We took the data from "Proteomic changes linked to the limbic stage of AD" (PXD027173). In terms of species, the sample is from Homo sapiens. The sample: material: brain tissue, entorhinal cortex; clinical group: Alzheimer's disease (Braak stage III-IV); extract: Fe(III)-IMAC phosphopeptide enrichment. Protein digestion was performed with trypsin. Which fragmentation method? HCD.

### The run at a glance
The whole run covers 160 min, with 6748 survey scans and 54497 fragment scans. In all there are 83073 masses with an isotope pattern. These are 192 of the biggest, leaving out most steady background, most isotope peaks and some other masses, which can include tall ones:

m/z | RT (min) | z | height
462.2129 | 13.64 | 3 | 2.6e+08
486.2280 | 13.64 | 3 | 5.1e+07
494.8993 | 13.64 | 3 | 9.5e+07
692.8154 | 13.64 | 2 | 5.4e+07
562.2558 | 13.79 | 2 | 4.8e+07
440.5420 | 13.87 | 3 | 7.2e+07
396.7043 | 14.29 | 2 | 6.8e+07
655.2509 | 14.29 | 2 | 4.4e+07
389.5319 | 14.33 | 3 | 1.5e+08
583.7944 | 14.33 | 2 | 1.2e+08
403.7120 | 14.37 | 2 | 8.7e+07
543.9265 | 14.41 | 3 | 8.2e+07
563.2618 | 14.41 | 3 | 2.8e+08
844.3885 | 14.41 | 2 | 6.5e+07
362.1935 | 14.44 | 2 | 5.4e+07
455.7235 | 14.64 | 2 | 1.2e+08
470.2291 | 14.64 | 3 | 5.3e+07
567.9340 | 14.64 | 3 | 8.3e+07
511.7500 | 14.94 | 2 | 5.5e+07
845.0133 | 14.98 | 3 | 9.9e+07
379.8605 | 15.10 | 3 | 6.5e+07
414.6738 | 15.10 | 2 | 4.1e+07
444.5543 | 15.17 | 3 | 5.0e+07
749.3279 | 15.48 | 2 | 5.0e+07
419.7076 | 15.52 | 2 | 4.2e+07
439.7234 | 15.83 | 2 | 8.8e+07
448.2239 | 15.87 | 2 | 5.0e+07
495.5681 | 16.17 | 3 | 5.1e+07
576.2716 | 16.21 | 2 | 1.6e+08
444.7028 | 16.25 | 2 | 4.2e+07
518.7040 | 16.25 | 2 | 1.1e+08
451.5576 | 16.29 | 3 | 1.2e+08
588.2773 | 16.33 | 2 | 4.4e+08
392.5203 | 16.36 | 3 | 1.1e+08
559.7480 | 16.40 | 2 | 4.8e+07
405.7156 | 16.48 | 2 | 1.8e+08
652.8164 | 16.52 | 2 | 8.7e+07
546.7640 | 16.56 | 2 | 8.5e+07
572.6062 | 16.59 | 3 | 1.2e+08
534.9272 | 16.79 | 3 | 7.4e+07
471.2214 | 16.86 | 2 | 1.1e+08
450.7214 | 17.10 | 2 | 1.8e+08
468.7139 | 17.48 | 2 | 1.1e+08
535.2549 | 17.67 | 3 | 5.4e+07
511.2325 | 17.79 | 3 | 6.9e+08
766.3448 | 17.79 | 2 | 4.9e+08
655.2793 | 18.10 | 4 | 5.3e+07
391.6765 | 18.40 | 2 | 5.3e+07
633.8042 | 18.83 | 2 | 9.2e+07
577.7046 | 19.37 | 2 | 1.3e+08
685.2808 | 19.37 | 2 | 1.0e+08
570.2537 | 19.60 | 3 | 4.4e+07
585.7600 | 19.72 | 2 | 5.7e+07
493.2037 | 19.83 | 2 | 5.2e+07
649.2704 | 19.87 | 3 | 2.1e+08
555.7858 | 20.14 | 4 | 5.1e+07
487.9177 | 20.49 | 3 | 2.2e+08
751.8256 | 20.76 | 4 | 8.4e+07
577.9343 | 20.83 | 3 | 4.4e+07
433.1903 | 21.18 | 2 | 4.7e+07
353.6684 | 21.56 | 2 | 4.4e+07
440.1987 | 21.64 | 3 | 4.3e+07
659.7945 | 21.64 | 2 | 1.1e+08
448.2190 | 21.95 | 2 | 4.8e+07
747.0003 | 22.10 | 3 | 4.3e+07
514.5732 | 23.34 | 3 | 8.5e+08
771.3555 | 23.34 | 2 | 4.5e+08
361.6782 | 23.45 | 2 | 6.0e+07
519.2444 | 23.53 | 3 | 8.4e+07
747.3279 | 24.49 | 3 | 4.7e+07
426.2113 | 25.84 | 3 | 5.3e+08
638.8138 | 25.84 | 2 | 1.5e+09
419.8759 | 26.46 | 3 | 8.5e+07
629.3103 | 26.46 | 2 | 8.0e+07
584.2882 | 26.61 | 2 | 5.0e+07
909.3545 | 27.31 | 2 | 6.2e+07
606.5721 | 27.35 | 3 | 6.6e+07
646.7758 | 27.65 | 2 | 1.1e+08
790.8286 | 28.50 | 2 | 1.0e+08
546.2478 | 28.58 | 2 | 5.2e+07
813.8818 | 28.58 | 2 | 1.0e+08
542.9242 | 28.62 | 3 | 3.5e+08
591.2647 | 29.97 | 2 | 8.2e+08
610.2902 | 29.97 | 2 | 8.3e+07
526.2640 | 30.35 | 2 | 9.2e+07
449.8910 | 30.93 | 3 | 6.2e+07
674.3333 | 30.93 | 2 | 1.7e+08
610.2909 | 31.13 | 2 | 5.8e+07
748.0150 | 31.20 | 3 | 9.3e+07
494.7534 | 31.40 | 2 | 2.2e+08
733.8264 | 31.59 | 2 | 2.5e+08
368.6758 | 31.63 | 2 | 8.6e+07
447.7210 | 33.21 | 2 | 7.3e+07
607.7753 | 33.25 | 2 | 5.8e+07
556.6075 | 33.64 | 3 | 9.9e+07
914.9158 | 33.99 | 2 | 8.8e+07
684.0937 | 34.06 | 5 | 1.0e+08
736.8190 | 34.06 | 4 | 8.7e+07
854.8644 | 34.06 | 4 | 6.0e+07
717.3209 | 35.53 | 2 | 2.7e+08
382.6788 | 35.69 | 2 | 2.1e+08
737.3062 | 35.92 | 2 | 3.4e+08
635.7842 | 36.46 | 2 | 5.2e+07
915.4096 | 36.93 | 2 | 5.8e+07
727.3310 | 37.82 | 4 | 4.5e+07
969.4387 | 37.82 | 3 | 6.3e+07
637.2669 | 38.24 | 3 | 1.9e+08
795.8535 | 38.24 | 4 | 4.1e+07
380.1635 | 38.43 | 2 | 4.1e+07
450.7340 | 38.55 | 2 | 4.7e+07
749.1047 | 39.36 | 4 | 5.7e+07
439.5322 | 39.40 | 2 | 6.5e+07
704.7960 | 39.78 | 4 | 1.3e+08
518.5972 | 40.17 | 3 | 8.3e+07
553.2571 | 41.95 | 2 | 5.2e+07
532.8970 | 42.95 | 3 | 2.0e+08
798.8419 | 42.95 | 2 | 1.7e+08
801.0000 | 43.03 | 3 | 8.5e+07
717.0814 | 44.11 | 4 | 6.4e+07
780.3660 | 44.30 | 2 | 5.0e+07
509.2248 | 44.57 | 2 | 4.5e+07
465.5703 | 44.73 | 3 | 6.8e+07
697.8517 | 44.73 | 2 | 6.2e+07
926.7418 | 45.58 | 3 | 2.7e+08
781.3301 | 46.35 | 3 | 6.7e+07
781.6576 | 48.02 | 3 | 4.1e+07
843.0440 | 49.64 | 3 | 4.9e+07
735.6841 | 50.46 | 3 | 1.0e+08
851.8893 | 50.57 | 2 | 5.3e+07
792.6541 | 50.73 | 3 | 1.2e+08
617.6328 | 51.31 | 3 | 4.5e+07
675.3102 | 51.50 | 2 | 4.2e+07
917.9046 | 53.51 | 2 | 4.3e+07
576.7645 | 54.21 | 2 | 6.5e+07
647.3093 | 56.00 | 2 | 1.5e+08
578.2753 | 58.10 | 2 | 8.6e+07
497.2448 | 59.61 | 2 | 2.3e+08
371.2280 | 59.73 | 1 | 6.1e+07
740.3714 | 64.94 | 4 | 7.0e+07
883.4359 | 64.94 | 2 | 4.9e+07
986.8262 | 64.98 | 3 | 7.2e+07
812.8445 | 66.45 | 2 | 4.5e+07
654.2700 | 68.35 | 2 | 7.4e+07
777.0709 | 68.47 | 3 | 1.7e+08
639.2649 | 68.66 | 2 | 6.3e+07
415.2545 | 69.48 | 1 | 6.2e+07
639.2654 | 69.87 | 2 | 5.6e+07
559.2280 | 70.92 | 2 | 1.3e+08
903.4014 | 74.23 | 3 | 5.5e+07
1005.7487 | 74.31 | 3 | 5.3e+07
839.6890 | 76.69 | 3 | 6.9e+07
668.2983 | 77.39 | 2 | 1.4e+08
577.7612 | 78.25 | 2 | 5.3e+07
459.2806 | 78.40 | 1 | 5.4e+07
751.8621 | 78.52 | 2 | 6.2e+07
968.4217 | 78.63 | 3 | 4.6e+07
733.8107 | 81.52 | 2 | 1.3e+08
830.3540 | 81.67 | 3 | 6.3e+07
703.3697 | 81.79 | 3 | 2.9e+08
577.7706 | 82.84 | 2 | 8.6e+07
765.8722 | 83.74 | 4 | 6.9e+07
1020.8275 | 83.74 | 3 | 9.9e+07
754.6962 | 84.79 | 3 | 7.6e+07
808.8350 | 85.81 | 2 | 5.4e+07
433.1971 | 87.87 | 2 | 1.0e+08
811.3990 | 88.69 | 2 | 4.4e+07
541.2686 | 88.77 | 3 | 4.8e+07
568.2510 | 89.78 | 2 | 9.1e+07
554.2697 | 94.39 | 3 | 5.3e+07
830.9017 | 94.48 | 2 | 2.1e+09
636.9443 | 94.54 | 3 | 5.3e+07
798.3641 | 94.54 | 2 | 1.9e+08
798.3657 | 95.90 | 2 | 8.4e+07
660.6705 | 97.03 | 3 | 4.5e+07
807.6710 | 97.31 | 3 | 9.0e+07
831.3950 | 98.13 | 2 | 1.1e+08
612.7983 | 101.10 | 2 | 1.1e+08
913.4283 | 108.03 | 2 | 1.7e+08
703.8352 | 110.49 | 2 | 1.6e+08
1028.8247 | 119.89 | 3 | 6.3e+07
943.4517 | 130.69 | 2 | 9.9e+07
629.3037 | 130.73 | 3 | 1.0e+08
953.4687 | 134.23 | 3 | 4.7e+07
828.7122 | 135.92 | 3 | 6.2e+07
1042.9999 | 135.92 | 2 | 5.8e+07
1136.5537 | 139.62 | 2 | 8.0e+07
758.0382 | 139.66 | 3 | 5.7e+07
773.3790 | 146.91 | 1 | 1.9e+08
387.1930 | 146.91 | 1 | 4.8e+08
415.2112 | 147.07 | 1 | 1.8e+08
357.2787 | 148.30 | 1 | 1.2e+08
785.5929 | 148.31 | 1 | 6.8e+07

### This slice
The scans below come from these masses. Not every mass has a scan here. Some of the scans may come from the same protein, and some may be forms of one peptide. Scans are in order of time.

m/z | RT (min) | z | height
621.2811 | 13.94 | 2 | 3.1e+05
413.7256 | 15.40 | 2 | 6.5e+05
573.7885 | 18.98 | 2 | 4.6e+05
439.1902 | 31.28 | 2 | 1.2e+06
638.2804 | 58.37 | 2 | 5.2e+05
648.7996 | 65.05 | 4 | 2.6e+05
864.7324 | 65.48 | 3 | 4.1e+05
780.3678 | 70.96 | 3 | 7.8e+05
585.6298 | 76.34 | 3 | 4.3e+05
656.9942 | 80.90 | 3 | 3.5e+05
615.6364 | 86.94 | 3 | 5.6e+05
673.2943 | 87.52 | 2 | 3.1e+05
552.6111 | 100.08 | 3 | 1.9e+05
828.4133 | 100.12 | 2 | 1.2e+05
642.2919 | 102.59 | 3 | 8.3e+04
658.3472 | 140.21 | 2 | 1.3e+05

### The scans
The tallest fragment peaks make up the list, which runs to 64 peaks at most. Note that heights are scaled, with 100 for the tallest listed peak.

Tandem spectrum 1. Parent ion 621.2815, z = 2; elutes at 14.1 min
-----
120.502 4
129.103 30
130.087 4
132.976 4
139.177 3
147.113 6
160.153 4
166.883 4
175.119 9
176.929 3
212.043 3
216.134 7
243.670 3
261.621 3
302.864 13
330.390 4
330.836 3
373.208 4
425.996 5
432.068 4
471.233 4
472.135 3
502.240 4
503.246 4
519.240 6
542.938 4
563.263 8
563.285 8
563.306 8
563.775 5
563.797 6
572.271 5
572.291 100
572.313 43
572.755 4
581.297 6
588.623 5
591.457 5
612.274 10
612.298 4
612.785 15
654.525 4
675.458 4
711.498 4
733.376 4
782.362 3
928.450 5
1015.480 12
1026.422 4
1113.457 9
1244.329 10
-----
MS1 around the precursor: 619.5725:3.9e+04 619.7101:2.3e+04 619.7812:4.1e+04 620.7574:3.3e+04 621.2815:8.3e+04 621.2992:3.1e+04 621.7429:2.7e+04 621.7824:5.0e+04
Annotated peaks: 175.12 is y1 | 572.31 is y5 | 1026.42 is y9 | 1113.46 is y10 | 216.13 is b2 | 503.25 is b5 | 928.45 is y9-H3PO4 | 1015.48 is y10-H3PO4 | 572.27 is b6-H3PO4 | 572.29 is parent-H3PO4++ | 612.27 is parent-H2O++
Match: KSSEAS[Phospho]PTAQR
Probability correct: 99%
Source protein: BRCA1-associated protein (BRAP, Q7Z569)

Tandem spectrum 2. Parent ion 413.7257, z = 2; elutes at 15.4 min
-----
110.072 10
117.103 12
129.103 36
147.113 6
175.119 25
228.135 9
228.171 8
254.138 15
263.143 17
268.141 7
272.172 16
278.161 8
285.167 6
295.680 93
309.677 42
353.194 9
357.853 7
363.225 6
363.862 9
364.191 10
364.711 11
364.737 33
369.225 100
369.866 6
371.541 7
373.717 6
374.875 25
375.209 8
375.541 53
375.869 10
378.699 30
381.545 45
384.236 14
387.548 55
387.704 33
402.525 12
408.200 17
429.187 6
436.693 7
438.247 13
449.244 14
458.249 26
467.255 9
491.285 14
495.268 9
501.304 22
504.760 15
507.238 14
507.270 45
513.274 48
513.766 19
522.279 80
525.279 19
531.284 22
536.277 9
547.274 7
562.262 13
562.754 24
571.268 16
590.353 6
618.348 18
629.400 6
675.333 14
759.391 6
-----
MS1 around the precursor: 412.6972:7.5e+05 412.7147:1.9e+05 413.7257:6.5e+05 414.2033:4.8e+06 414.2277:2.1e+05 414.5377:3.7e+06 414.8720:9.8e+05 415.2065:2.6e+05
Annotated peaks: 147.11 is y1 | 364.19 is y6++ | 228.17 is b2 | 129.10 is y1-H2O | 501.30 is y5-H3PO4 | 629.40 is y6-H3PO4 | 364.74 is parent-H3PO4++
Match: VKT[Phospho]LTGK
Probability correct: 55%
Also possible: VKTLT[Phospho]GK (35%)
Localization is not certain.
Source protein: Ubiquitin-ribosomal protein eL40 fusion protein (UBA52, P62987) (or a close relative)

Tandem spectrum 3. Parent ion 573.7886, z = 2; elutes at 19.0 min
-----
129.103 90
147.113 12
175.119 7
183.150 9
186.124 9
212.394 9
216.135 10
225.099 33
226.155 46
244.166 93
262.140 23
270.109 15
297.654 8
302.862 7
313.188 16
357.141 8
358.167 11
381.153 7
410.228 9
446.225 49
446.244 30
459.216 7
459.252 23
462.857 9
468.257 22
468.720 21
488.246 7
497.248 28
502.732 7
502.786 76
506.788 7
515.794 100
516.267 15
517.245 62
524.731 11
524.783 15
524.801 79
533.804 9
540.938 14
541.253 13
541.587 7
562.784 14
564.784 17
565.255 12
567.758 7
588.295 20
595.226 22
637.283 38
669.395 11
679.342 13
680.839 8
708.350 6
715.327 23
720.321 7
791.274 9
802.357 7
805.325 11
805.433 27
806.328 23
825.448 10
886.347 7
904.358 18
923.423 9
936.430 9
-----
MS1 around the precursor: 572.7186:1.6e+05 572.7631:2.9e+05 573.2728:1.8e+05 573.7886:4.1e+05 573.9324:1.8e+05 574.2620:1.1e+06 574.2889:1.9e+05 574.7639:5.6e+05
Annotated peaks: 147.11 is y1 | 244.17 is y2 | 936.43 is y8 | 468.72 is y8++ | 517.25 is y9++ | 129.10 is y1-H2O | 226.16 is y2-H2O | 313.19 is y3-H3PO4 | 468.26 is y9-H3PO4++ | 805.43 is b8-H3PO4 | 183.15 is a2 | 524.80 is parent-H3PO4++ | 564.78 is parent-H2O++
Match: LPGNRPTS[Phospho]PK
Probability correct: 95%
Source protein: Isoform PDE4B3 of 3',5'-cyclic-AMP phosphodiesterase 4B (PDE4B, Q07343-3)

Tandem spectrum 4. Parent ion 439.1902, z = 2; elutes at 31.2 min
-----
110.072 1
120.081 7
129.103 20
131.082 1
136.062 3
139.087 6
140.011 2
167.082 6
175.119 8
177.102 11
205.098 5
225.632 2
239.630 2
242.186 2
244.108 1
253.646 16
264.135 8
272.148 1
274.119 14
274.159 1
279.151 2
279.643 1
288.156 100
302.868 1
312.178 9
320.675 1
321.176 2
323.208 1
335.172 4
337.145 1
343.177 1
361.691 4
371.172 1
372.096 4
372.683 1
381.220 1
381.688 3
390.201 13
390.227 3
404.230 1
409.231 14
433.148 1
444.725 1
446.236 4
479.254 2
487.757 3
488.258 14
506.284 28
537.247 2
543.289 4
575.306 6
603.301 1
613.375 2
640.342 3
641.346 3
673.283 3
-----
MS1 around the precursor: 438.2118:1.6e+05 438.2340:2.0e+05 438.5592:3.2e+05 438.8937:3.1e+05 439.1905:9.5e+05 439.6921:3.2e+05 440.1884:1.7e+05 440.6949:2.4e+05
Annotated peaks: 175.12 is y1 | 312.18 is y2 | 409.23 is y3 | 506.28 is y4 | 253.65 is y4++ | 673.28 is y5 | 337.15 is y5++ | 205.10 is b2 | 372.10 is b3 | 575.31 is y5-H3PO4 | 288.16 is y5-H3PO4++ | 361.69 is y6-H3PO4++ | 274.12 is b3-H3PO4 | 371.17 is b4-H3PO4 | 177.10 is a2 | 390.20 is parent-H3PO4++ | 110.07 is H immonium | 120.08 is F immonium
Match: GFS[Phospho]PPHR
Probability correct: 99%
Source protein: Serine/threonine-protein phosphatase 2B catalytic subunit beta isoform (PPP3CB, P16298)

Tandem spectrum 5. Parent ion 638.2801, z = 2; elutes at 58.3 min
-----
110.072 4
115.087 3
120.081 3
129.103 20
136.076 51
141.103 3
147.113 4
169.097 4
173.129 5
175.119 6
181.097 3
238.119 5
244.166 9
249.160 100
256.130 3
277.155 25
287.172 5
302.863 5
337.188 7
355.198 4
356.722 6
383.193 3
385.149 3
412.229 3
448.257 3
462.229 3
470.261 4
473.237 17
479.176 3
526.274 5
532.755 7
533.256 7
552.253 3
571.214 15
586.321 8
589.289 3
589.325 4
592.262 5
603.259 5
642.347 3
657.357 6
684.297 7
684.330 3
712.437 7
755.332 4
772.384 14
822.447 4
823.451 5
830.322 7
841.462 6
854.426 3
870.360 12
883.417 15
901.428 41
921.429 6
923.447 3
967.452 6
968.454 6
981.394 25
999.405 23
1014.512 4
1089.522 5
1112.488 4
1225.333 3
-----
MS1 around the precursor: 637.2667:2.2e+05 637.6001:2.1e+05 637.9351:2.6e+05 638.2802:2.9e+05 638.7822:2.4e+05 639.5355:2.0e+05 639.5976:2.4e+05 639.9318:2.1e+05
Annotated peaks: 147.11 is y1 | 385.15 is y3 | 571.21 is y5 | 684.30 is y6 | 755.33 is y7 | 870.36 is y8 | 999.41 is y9 | 1112.49 is y10 | 277.16 is b2 | 592.26 is b5 | 129.10 is y1-H2O | 287.17 is y3-H3PO4 | 473.24 is y5-H3PO4 | 586.32 is y6-H3PO4 | 657.36 is y7-H3PO4 | 772.38 is y8-H3PO4 | 901.43 is y9-H3PO4 | 981.39 is y9-H2O | 1014.51 is y10-H3PO4 | 249.16 is a2 | 589.29 is parent-H3PO4++ | 136.08 is Y immonium
Match: YIEDAIGES[Phospho]AK
Probability correct: 99%
Source protein: Vesicular glutamate transporter 1 (SLC17A7, Q9P2U7)

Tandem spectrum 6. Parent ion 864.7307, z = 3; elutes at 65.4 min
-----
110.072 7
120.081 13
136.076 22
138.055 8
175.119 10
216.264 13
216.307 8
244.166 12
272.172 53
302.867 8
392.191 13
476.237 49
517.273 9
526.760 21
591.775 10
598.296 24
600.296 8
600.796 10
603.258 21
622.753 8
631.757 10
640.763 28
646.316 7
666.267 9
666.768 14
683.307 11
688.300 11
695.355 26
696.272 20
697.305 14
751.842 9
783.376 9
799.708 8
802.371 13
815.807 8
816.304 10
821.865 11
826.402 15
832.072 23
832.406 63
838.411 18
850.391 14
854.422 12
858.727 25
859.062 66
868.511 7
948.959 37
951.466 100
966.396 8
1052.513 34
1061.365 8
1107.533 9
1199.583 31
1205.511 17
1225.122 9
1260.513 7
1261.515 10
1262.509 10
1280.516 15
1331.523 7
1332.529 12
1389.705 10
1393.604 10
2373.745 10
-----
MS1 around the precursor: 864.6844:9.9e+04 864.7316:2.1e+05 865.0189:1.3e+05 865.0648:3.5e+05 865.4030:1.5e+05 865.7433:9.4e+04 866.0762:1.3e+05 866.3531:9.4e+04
Annotated peaks: 175.12 is y1 | 517.27 is y4 | 646.32 is y5 | 783.38 is y6 | 392.19 is y6++ | 951.47 is y8 | 476.24 is y8++ | 1052.51 is y9 | 526.76 is y9++ | 1199.58 is y10 | 600.30 is y10++ | 948.96 is y17++ | 696.27 is b6 | 1280.52 is b12 | 640.76 is b12++ | 1393.60 is b13 | 697.31 is b13++ | 598.30 is b6-H3PO4 | 695.36 is b7-H3PO4 | 1262.51 is b12-H2O | 591.78 is b12-H3PO4++ | 631.76 is b12-H2O++ | 688.30 is b13-H2O++ | 832.07 is parent-H3PO4+++ | 858.73 is parent-H2O+++ | 859.06 is parent-NH3+++ | 110.07 is H immonium | 120.08 is F immonium | 600.80 is y10++ isotope | 832.41 is parent-H3PO4+++ isotope
Match: TSSPRS[Phospho]PPSSSEIFTPAHEENVR
Probability correct: 50%
Also possible: TSS[Phospho]PRSPPSSSEIFTPAHEENVR (25%); TS[Phospho]SPRSPPSSSEIFTPAHEENVR (15%); T[Phospho]SSPRSPPSSSEIFTPAHEENVR (5%)
Localization is not certain.
Source protein: Mapk-regulated corepressor-interacting protein 1 (MCRIP1, C9JLW8)

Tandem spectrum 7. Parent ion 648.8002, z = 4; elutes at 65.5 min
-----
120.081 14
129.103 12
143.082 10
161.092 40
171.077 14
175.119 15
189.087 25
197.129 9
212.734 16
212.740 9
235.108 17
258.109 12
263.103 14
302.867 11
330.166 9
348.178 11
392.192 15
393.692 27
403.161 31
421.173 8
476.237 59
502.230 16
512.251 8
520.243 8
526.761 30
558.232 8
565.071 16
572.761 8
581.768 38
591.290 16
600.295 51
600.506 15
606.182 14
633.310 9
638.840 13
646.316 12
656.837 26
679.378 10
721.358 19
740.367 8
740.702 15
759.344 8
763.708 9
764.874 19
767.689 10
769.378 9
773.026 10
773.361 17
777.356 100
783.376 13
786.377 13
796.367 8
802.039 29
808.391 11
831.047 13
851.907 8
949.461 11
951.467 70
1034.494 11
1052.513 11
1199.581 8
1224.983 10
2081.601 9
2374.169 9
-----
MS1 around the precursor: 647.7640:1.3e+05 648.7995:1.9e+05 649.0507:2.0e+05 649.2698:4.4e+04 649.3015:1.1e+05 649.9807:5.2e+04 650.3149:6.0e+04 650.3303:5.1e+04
Annotated peaks: 175.12 is y1 | 646.32 is y5 | 783.38 is y6 | 392.19 is y6++ | 951.47 is y8 | 476.24 is y8++ | 1052.51 is y9 | 526.76 is y9++ | 1199.58 is y10 | 600.30 is y10++ | 656.84 is y11++ | 721.36 is y12++ | 764.87 is y13++ | 808.39 is y14++ | 851.91 is y15++ | 802.04 is y21+++ | 831.05 is y22+++ | 189.09 is b2 | 1034.49 is y9-H2O | 591.29 is y10-H2O++ | 171.08 is b2-H2O | 258.11 is b3-H3PO4 | 348.18 is b7-H3PO4++ | 161.09 is a2 | 330.17 is internal-SEI | 120.08 is F immonium
Match: TSS[Phospho]PRSPPSSSEIFTPAHEENVR
Probability correct: 55%
Also possible: TSSPRS[Phospho]PPSSSEIFTPAHEENVR (40%)
Localization is not certain.
Source protein: Mapk-regulated corepressor-interacting protein 1 (MCRIP1, C9JLW8)

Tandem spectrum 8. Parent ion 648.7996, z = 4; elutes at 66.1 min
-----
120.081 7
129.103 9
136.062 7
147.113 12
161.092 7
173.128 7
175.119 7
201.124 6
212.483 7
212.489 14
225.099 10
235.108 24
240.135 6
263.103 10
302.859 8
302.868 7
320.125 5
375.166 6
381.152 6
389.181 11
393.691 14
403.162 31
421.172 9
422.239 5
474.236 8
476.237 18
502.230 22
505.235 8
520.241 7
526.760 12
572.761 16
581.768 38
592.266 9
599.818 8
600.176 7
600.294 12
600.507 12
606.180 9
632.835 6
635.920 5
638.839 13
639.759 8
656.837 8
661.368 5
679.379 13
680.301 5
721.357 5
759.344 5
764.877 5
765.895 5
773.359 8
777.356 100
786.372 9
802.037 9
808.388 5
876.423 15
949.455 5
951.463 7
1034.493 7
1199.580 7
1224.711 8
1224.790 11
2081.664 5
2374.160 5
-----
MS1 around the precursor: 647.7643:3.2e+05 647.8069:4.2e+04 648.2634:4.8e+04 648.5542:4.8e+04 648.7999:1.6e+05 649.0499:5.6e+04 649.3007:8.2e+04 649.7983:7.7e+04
Annotated peaks: 175.12 is y1 | 951.46 is y8 | 476.24 is y8++ | 526.76 is y9++ | 1199.58 is y10 | 600.29 is y10++ | 656.84 is y11++ | 721.36 is y12++ | 764.88 is y13++ | 808.39 is y14++ | 802.04 is y21+++ | 1034.49 is y9-H2O | 161.09 is a2 | 120.08 is F immonium
Match: TSSPRS[Phospho]PPSSSEIFTPAHEENVR
Probability correct: 35%
Also possible: TSS[Phospho]PRSPPSSSEIFTPAHEENVR (25%); TSSPRSPPS[Phospho]SSEIFTPAHEENVR (10%); TS[Phospho]SPRSPPSSSEIFTPAHEENVR (10%)
Localization is not certain.
Source protein: Mapk-regulated corepressor-interacting protein 1 (MCRIP1, C9JLW8), if the peptide is right

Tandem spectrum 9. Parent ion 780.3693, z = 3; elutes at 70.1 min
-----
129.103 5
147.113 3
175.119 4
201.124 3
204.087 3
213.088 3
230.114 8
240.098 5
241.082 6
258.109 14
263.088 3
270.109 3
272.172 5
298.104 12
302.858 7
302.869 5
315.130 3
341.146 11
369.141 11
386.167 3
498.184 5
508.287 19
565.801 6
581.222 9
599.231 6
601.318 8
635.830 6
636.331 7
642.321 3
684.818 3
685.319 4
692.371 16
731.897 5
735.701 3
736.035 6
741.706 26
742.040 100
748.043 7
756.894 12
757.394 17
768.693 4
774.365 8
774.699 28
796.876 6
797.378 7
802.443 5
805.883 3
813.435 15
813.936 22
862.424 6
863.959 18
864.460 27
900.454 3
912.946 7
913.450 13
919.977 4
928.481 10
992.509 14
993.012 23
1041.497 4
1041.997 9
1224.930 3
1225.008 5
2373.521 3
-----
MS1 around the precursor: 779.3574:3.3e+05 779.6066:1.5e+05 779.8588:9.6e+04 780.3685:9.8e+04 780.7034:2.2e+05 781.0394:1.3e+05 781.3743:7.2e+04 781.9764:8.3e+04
Annotated peaks: 175.12 is y1 | 802.44 is y7 | 508.29 is y9++ | 565.80 is y10++ | 601.32 is y11++ | 684.82 is y12++ | 805.88 is y14++ | 862.42 is y15++ | 912.95 is y16++ | 1041.50 is y19++ | 258.11 is b2 | 315.13 is b3 | 386.17 is b4 | 635.83 is y12-H3PO4++ | 692.37 is y13-H3PO4++ | 756.89 is y14-H3PO4++ | 796.88 is y14-H2O++ | 813.44 is y15-H3PO4++ | 863.96 is y16-H3PO4++ | 928.48 is y17-H3PO4++ | 992.51 is y19-H3PO4++ | 240.10 is b2-H2O | 241.08 is b2-NH3 | 298.10 is b3-NH3 | 369.14 is b4-NH3 | 498.18 is b5-NH3 | 599.23 is b6-NH3 | 230.11 is a2 | 774.37 is parent-H2O+++ | 774.70 is parent-NH3+++ | 201.12 is internal-VT | 636.33 is y12-H3PO4++ isotope | 685.32 is y12++ isotope | 757.39 is y14-H3PO4++ isotope | 797.38 is y14-H2O++ isotope | 813.94 is y15-H3PO4++ isotope | 864.46 is y16-H3PO4++ isotope | 913.45 is y16++ isotope | 993.01 is y19-H3PO4++ isotope | 1042.00 is y19++ isotope
Match: QEGAETLELS[Phospho]ADGRPVTTQTR
Probability correct: 99%
Source protein: Vesicular glutamate transporter 1 (SLC17A7, Q9P2U7)

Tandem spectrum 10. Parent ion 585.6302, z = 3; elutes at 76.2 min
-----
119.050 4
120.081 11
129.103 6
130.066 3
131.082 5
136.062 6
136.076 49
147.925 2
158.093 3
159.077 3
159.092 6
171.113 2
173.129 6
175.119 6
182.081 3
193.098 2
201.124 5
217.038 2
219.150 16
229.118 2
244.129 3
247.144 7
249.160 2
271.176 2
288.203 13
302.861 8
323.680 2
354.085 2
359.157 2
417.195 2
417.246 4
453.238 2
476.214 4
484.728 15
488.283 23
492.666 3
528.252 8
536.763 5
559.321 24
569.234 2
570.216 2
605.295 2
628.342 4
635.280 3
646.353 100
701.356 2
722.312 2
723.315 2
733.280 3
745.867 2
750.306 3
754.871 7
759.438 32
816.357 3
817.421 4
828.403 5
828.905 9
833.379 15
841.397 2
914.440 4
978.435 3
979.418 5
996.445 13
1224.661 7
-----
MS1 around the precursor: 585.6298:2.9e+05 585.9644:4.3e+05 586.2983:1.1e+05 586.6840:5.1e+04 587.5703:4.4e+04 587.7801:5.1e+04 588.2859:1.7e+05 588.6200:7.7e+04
Annotated peaks: 175.12 is y1 | 288.20 is y2 | 417.25 is y3 | 488.28 is y4 | 559.32 is y5 | 646.35 is y6 | 323.68 is y6++ | 759.44 is y7 | 754.87 is y14++ | 828.40 is y15++ | 247.14 is b2 | 605.30 is b5 | 833.38 is b8 | 417.20 is b8++ | 996.45 is b9 | 158.09 is y1-NH3 | 271.18 is y2-NH3 | 628.34 is y6-H2O | 453.24 is y8-NH3++ | 745.87 is y14-H2O++ | 816.36 is b8-NH3 | 978.44 is b9-H2O | 979.42 is b9-NH3 | 219.15 is a2 | 131.08 is internal-SA-CO | 159.08 is internal-SA | 173.13 is internal-IS-CO | 201.12 is internal-IS | 244.13 is internal-DK | 359.16 is internal-DKD | 120.08 is F immonium | 136.08 is Y immonium | 828.91 is y15++ isotope
Match: VFDKDGNGYISAAELR
Probability correct: 99%
Source protein: Calmodulin-1 (CALM1, P0DP23)

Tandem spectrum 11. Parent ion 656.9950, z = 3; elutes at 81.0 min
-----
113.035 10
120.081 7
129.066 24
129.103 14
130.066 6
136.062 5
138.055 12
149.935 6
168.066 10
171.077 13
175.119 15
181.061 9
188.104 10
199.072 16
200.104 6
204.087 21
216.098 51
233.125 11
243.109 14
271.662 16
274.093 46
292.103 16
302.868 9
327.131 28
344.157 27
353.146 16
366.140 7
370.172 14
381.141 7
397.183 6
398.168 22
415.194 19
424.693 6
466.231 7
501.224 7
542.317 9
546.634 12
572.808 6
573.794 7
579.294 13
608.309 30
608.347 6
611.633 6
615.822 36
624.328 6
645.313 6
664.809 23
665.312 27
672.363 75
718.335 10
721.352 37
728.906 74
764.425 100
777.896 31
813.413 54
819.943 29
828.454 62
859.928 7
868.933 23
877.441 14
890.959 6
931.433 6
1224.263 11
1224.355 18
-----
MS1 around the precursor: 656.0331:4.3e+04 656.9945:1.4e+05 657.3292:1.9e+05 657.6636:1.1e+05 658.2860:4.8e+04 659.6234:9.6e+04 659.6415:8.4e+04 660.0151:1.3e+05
Annotated peaks: 175.12 is y1 | 542.32 is y4 | 271.66 is y4++ | 664.81 is y10++ | 721.35 is y11++ | 777.90 is y12++ | 813.41 is y13++ | 877.44 is y14++ | 216.10 is b2 | 344.16 is b3 | 415.19 is b4 | 615.82 is y10-H3PO4++ | 672.36 is y11-H3PO4++ | 728.91 is y12-H3PO4++ | 764.43 is y13-H3PO4++ | 828.45 is y14-H3PO4++ | 868.93 is y14-NH3++ | 199.07 is b2-NH3 | 327.13 is b3-NH3 | 397.18 is b4-H2O | 398.17 is b4-NH3 | 188.10 is a2 | 200.10 is internal-QA | 243.11 is internal-NQ | 665.31 is y10++ isotope
Match: TNQAILSQLYQS[Phospho]PNRR
Probability correct: 80%
Also possible: TNQAILS[Phospho]QLYQSPNRR (10%)
Localization is not certain.
Source protein: ELAV-like protein 2 (ELAVL2, Q12926)

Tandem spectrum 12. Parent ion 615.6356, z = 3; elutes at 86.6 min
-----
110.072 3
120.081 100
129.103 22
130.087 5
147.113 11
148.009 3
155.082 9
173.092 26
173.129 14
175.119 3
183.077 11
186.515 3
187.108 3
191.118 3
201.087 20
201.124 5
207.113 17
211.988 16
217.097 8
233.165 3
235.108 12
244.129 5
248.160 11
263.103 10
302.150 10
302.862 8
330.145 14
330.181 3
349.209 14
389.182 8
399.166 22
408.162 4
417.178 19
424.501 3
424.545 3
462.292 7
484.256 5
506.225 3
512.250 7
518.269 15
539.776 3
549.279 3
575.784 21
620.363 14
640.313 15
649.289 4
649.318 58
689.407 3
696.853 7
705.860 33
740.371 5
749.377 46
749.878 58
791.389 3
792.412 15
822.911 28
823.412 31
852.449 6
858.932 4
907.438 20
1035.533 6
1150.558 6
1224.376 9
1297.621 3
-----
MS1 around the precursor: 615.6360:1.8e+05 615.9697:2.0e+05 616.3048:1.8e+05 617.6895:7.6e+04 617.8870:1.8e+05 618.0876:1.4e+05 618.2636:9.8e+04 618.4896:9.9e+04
Annotated peaks: 147.11 is y1 | 248.16 is y2 | 349.21 is y3 | 462.29 is y4 | 620.36 is y6 | 792.41 is y8 | 907.44 is y9 | 1035.53 is y10 | 518.27 is y10++ | 1150.56 is y11 | 575.78 is y11++ | 1297.62 is y12 | 649.32 is y12++ | 705.86 is y13++ | 749.38 is y14++ | 822.91 is y15++ | 201.09 is b2 | 129.10 is y1-H2O | 130.09 is y1-NH3 | 640.31 is y12-H2O++ | 696.85 is y13-H2O++ | 740.37 is y14-H2O++ | 183.08 is b2-H2O | 330.15 is b3-H2O | 417.18 is b4-H2O | 173.09 is a2 | 173.13 is internal-SL-CO | 201.12 is internal-SL | 207.11 is internal-FS-CO | 217.10 is internal-FS-H2O | 235.11 is internal-FS | 244.13 is internal-DK | 263.10 is internal-FD | 506.23 is internal-FDKD | 120.08 is F immonium | 749.88 is y14++ isotope | 823.41 is y15++ isotope
Match: EAFSLFDKDGDGTITTK
Probability correct: 99%
Source protein: Calmodulin-1 (CALM1, P0DP23)

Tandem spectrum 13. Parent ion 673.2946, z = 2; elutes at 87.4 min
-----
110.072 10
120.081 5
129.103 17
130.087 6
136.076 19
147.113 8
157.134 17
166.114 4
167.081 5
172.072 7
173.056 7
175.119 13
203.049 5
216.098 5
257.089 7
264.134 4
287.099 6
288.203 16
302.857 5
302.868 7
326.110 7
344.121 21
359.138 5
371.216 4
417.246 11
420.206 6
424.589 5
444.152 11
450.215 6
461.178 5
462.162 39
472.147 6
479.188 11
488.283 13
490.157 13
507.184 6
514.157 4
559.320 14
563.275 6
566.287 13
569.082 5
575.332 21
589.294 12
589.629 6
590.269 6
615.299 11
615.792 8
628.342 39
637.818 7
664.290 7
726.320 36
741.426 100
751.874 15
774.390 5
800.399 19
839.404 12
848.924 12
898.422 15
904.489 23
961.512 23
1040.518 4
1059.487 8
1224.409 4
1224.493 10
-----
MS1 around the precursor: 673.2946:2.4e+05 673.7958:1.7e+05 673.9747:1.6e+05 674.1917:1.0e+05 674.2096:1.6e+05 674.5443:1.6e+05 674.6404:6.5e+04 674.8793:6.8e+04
Compared with scan 10, this peptide measures about 409.29 Da lighter. The peaks in common include scan 10's y1, y2, y3, y4 and y5.
Annotated peaks: 175.12 is y1 | 288.20 is y2 | 417.25 is y3 | 488.28 is y4 | 559.32 is y5 | 726.32 is y6 | 839.40 is y7 | 420.21 is y7++ | 1059.49 is y9 | 173.06 is b2 | 287.10 is b3 | 344.12 is b4 | 507.18 is b5 | 628.34 is y6-H3PO4 | 741.43 is y7-H3PO4 | 371.22 is y7-H3PO4++ | 904.49 is y8-H3PO4 | 961.51 is y9-H3PO4 | 326.11 is b4-H2O | 490.16 is b5-NH3 | 479.19 is a5 | 664.29 is parent-H2O++ | 172.07 is internal-GN | 444.15 is internal-YIS[Phospho] | 136.08 is Y immonium
Match: DGNGYIS[Phospho]AAELR
Probability correct: 99%
Source protein: Calmodulin-1 (CALM1, P0DP23)

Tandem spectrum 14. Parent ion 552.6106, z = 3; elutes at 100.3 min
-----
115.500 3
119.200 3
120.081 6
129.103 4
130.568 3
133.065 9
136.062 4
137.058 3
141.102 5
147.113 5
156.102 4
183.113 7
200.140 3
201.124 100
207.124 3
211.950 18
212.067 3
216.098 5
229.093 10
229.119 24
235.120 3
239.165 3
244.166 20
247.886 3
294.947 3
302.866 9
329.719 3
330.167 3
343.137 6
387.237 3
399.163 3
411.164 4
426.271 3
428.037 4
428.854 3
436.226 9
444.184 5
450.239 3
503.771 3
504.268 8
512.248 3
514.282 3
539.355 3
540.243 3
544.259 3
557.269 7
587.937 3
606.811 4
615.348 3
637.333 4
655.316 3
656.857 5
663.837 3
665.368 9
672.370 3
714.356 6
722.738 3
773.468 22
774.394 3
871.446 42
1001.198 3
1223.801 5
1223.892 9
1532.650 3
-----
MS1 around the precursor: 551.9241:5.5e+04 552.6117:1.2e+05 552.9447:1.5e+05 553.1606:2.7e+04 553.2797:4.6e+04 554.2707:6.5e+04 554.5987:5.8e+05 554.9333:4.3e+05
Annotated peaks: 147.11 is y1 | 244.17 is y2 | 411.16 is y3 | 637.33 is y5 | 774.39 is y6 | 871.45 is y7 | 436.23 is y7++ | 606.81 is y10++ | 663.84 is y11++ | 714.36 is y12++ | 229.12 is b2 | 330.17 is b3 | 129.10 is y1-H2O | 426.27 is y4-H3PO4 | 539.36 is y5-H3PO4 | 773.47 is y7-H3PO4 | 387.24 is y7-H3PO4++ | 655.32 is y11-NH3++ | 665.37 is y12-H3PO4++ | 540.24 is b5-H2O | 201.12 is a2 | 207.12 is internal-PH-CO | 216.10 is internal-TN | 229.09 is internal-NN | 235.12 is internal-PH | 343.14 is internal-NNN | 444.18 is internal-TNNN
Match: DLTNNNIPHLLS[Phospho]PK
Probability correct: 99%
Source protein: Cyclin-dependent kinase-like 5 (CDKL5, O76039)

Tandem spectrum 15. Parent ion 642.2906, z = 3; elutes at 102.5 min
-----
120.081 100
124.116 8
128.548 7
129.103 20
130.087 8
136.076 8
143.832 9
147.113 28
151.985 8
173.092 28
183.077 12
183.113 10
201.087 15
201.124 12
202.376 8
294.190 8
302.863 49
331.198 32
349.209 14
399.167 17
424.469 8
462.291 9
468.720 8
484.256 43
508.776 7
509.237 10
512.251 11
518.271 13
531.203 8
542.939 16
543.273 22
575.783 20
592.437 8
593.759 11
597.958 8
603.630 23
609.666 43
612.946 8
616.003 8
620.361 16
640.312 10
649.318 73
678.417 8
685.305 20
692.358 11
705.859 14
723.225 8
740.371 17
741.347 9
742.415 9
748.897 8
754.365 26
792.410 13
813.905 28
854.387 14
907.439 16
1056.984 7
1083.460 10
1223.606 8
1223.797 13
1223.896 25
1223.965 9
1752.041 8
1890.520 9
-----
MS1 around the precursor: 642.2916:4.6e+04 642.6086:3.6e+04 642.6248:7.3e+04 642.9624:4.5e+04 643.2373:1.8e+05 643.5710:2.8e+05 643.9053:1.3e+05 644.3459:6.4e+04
Compared with scan 12, the neutral mass is about 79.97 Da heavier. Recurring here: scan 12's y4, y6, y8, y9, y10++, y11++, y12++ and y13++.
Annotated peaks: 147.11 is y1 | 349.21 is y3 | 462.29 is y4 | 620.36 is y6 | 792.41 is y8 | 907.44 is y9 | 518.27 is y10++ | 575.78 is y11++ | 649.32 is y12++ | 705.86 is y13++ | 201.09 is b2 | 129.10 is y1-H2O | 130.09 is y1-NH3 | 331.20 is y3-H2O | 640.31 is y12-H2O++ | 740.37 is y14-H3PO4++ | 813.91 is y15-H3PO4++ | 854.39 is y15-NH3++ | 183.08 is b2-H2O | 173.09 is a2 | 120.08 is F immonium
Match: EAFS[Phospho]LFDKDGDGTITTK
Probability correct: 99%
Source protein: Calmodulin-1 (CALM1, P0DP23)

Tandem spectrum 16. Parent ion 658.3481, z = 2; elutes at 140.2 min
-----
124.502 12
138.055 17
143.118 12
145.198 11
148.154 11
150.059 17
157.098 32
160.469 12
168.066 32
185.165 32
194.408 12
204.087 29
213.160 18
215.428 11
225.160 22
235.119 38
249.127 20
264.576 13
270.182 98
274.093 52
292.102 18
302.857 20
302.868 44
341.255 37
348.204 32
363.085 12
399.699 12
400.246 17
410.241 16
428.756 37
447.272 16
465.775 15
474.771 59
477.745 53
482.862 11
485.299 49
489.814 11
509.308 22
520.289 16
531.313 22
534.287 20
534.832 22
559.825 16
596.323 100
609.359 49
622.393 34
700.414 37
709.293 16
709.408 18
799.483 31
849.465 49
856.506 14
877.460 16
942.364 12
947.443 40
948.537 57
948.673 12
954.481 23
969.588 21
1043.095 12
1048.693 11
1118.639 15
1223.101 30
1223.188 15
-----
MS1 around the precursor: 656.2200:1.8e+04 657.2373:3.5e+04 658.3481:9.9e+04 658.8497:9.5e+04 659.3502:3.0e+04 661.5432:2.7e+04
Annotated peaks: 150.06 is y1 | 249.13 is y2 | 596.32 is y5 | 709.41 is y6 | 947.44 is y8 | 157.10 is b2 | 270.18 is b3 | 954.48 is b9 | 477.75 is b9++ | 534.29 is b10++ | 849.47 is y8-H3PO4 | 948.54 is y9-H3PO4 | 474.77 is y9-H3PO4++ | 531.31 is y10-H3PO4++ | 1118.64 is y11-H3PO4 | 559.83 is y11-H3PO4++ | 509.31 is b6-H3PO4 | 622.39 is b7-H3PO4 | 856.51 is b9-H3PO4 | 428.76 is b9-H3PO4++ | 969.59 is b10-H3PO4 | 485.30 is b10-H3PO4++ | 534.83 is b11-H3PO4++ | 609.36 is parent-H3PO4++ | 185.17 is internal-LV-CO | 213.16 is internal-LV | 235.12 is internal-PH | 348.20 is internal-LPH | 447.27 is internal-PHLV
Match: VGLVS[Phospho]ALPHLVM
Probability correct: 99%
Source protein: Vesicular glutamate transporter 1 (SLC17A7, Q9P2U7)

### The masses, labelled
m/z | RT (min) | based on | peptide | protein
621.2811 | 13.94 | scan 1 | KSSEAS[Phospho]PTAQR | BRAP
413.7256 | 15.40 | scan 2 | VKT[Phospho]LTGK (site uncertain) | UBA52 (or a close relative)
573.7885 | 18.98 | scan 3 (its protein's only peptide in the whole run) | LPGNRPTS[Phospho]PK | PDE4B (rests on one peptide)
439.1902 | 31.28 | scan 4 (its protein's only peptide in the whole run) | GFS[Phospho]PPHR | PPP3CB (rests on one peptide)
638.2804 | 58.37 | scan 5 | YIEDAIGES[Phospho]AK | SLC17A7
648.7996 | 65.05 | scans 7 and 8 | TSS[Phospho]PRSPPSSSEIFTPAHEENVR (site uncertain) | MCRIP1
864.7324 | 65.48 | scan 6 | TSSPRS[Phospho]PPSSSEIFTPAHEENVR (site uncertain) | MCRIP1
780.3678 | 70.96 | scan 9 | QEGAETLELS[Phospho]ADGRPVTTQTR | SLC17A7
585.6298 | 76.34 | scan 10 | VFDKDGNGYISAAELR | CALM1
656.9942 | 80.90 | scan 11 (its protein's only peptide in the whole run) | TNQAILSQLYQS[Phospho]PNRR (site uncertain) | ELAVL2 (rests on one peptide)
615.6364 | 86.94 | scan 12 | EAFSLFDKDGDGTITTK | CALM1
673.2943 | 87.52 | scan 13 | DGNGYIS[Phospho]AAELR | CALM1
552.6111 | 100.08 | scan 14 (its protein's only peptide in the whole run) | DLTNNNIPHLLS[Phospho]PK | CDKL5 (rests on one peptide)
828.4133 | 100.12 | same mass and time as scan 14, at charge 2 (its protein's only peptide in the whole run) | DLTNNNIPHLLS[Phospho]PK | CDKL5 (rests on one peptide)
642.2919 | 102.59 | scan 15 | EAFS[Phospho]LFDKDGDGTITTK | CALM1
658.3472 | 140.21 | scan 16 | VGLVS[Phospho]ALPHLVM | SLC17A7

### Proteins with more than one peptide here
- Scans 5, 9 and 16: 3 peptides of Vesicular glutamate transporter 1 (SLC17A7, Q9P2U7). These scans cover residues 27-47, 273-283 and 340-351 of its 560 residues.
- Scans 10, 12, 13 and 15: 3 peptides of Calmodulin-1 (CALM1, P0DP23). These scans cover residues 15-31 and 92-107 of its 149 residues.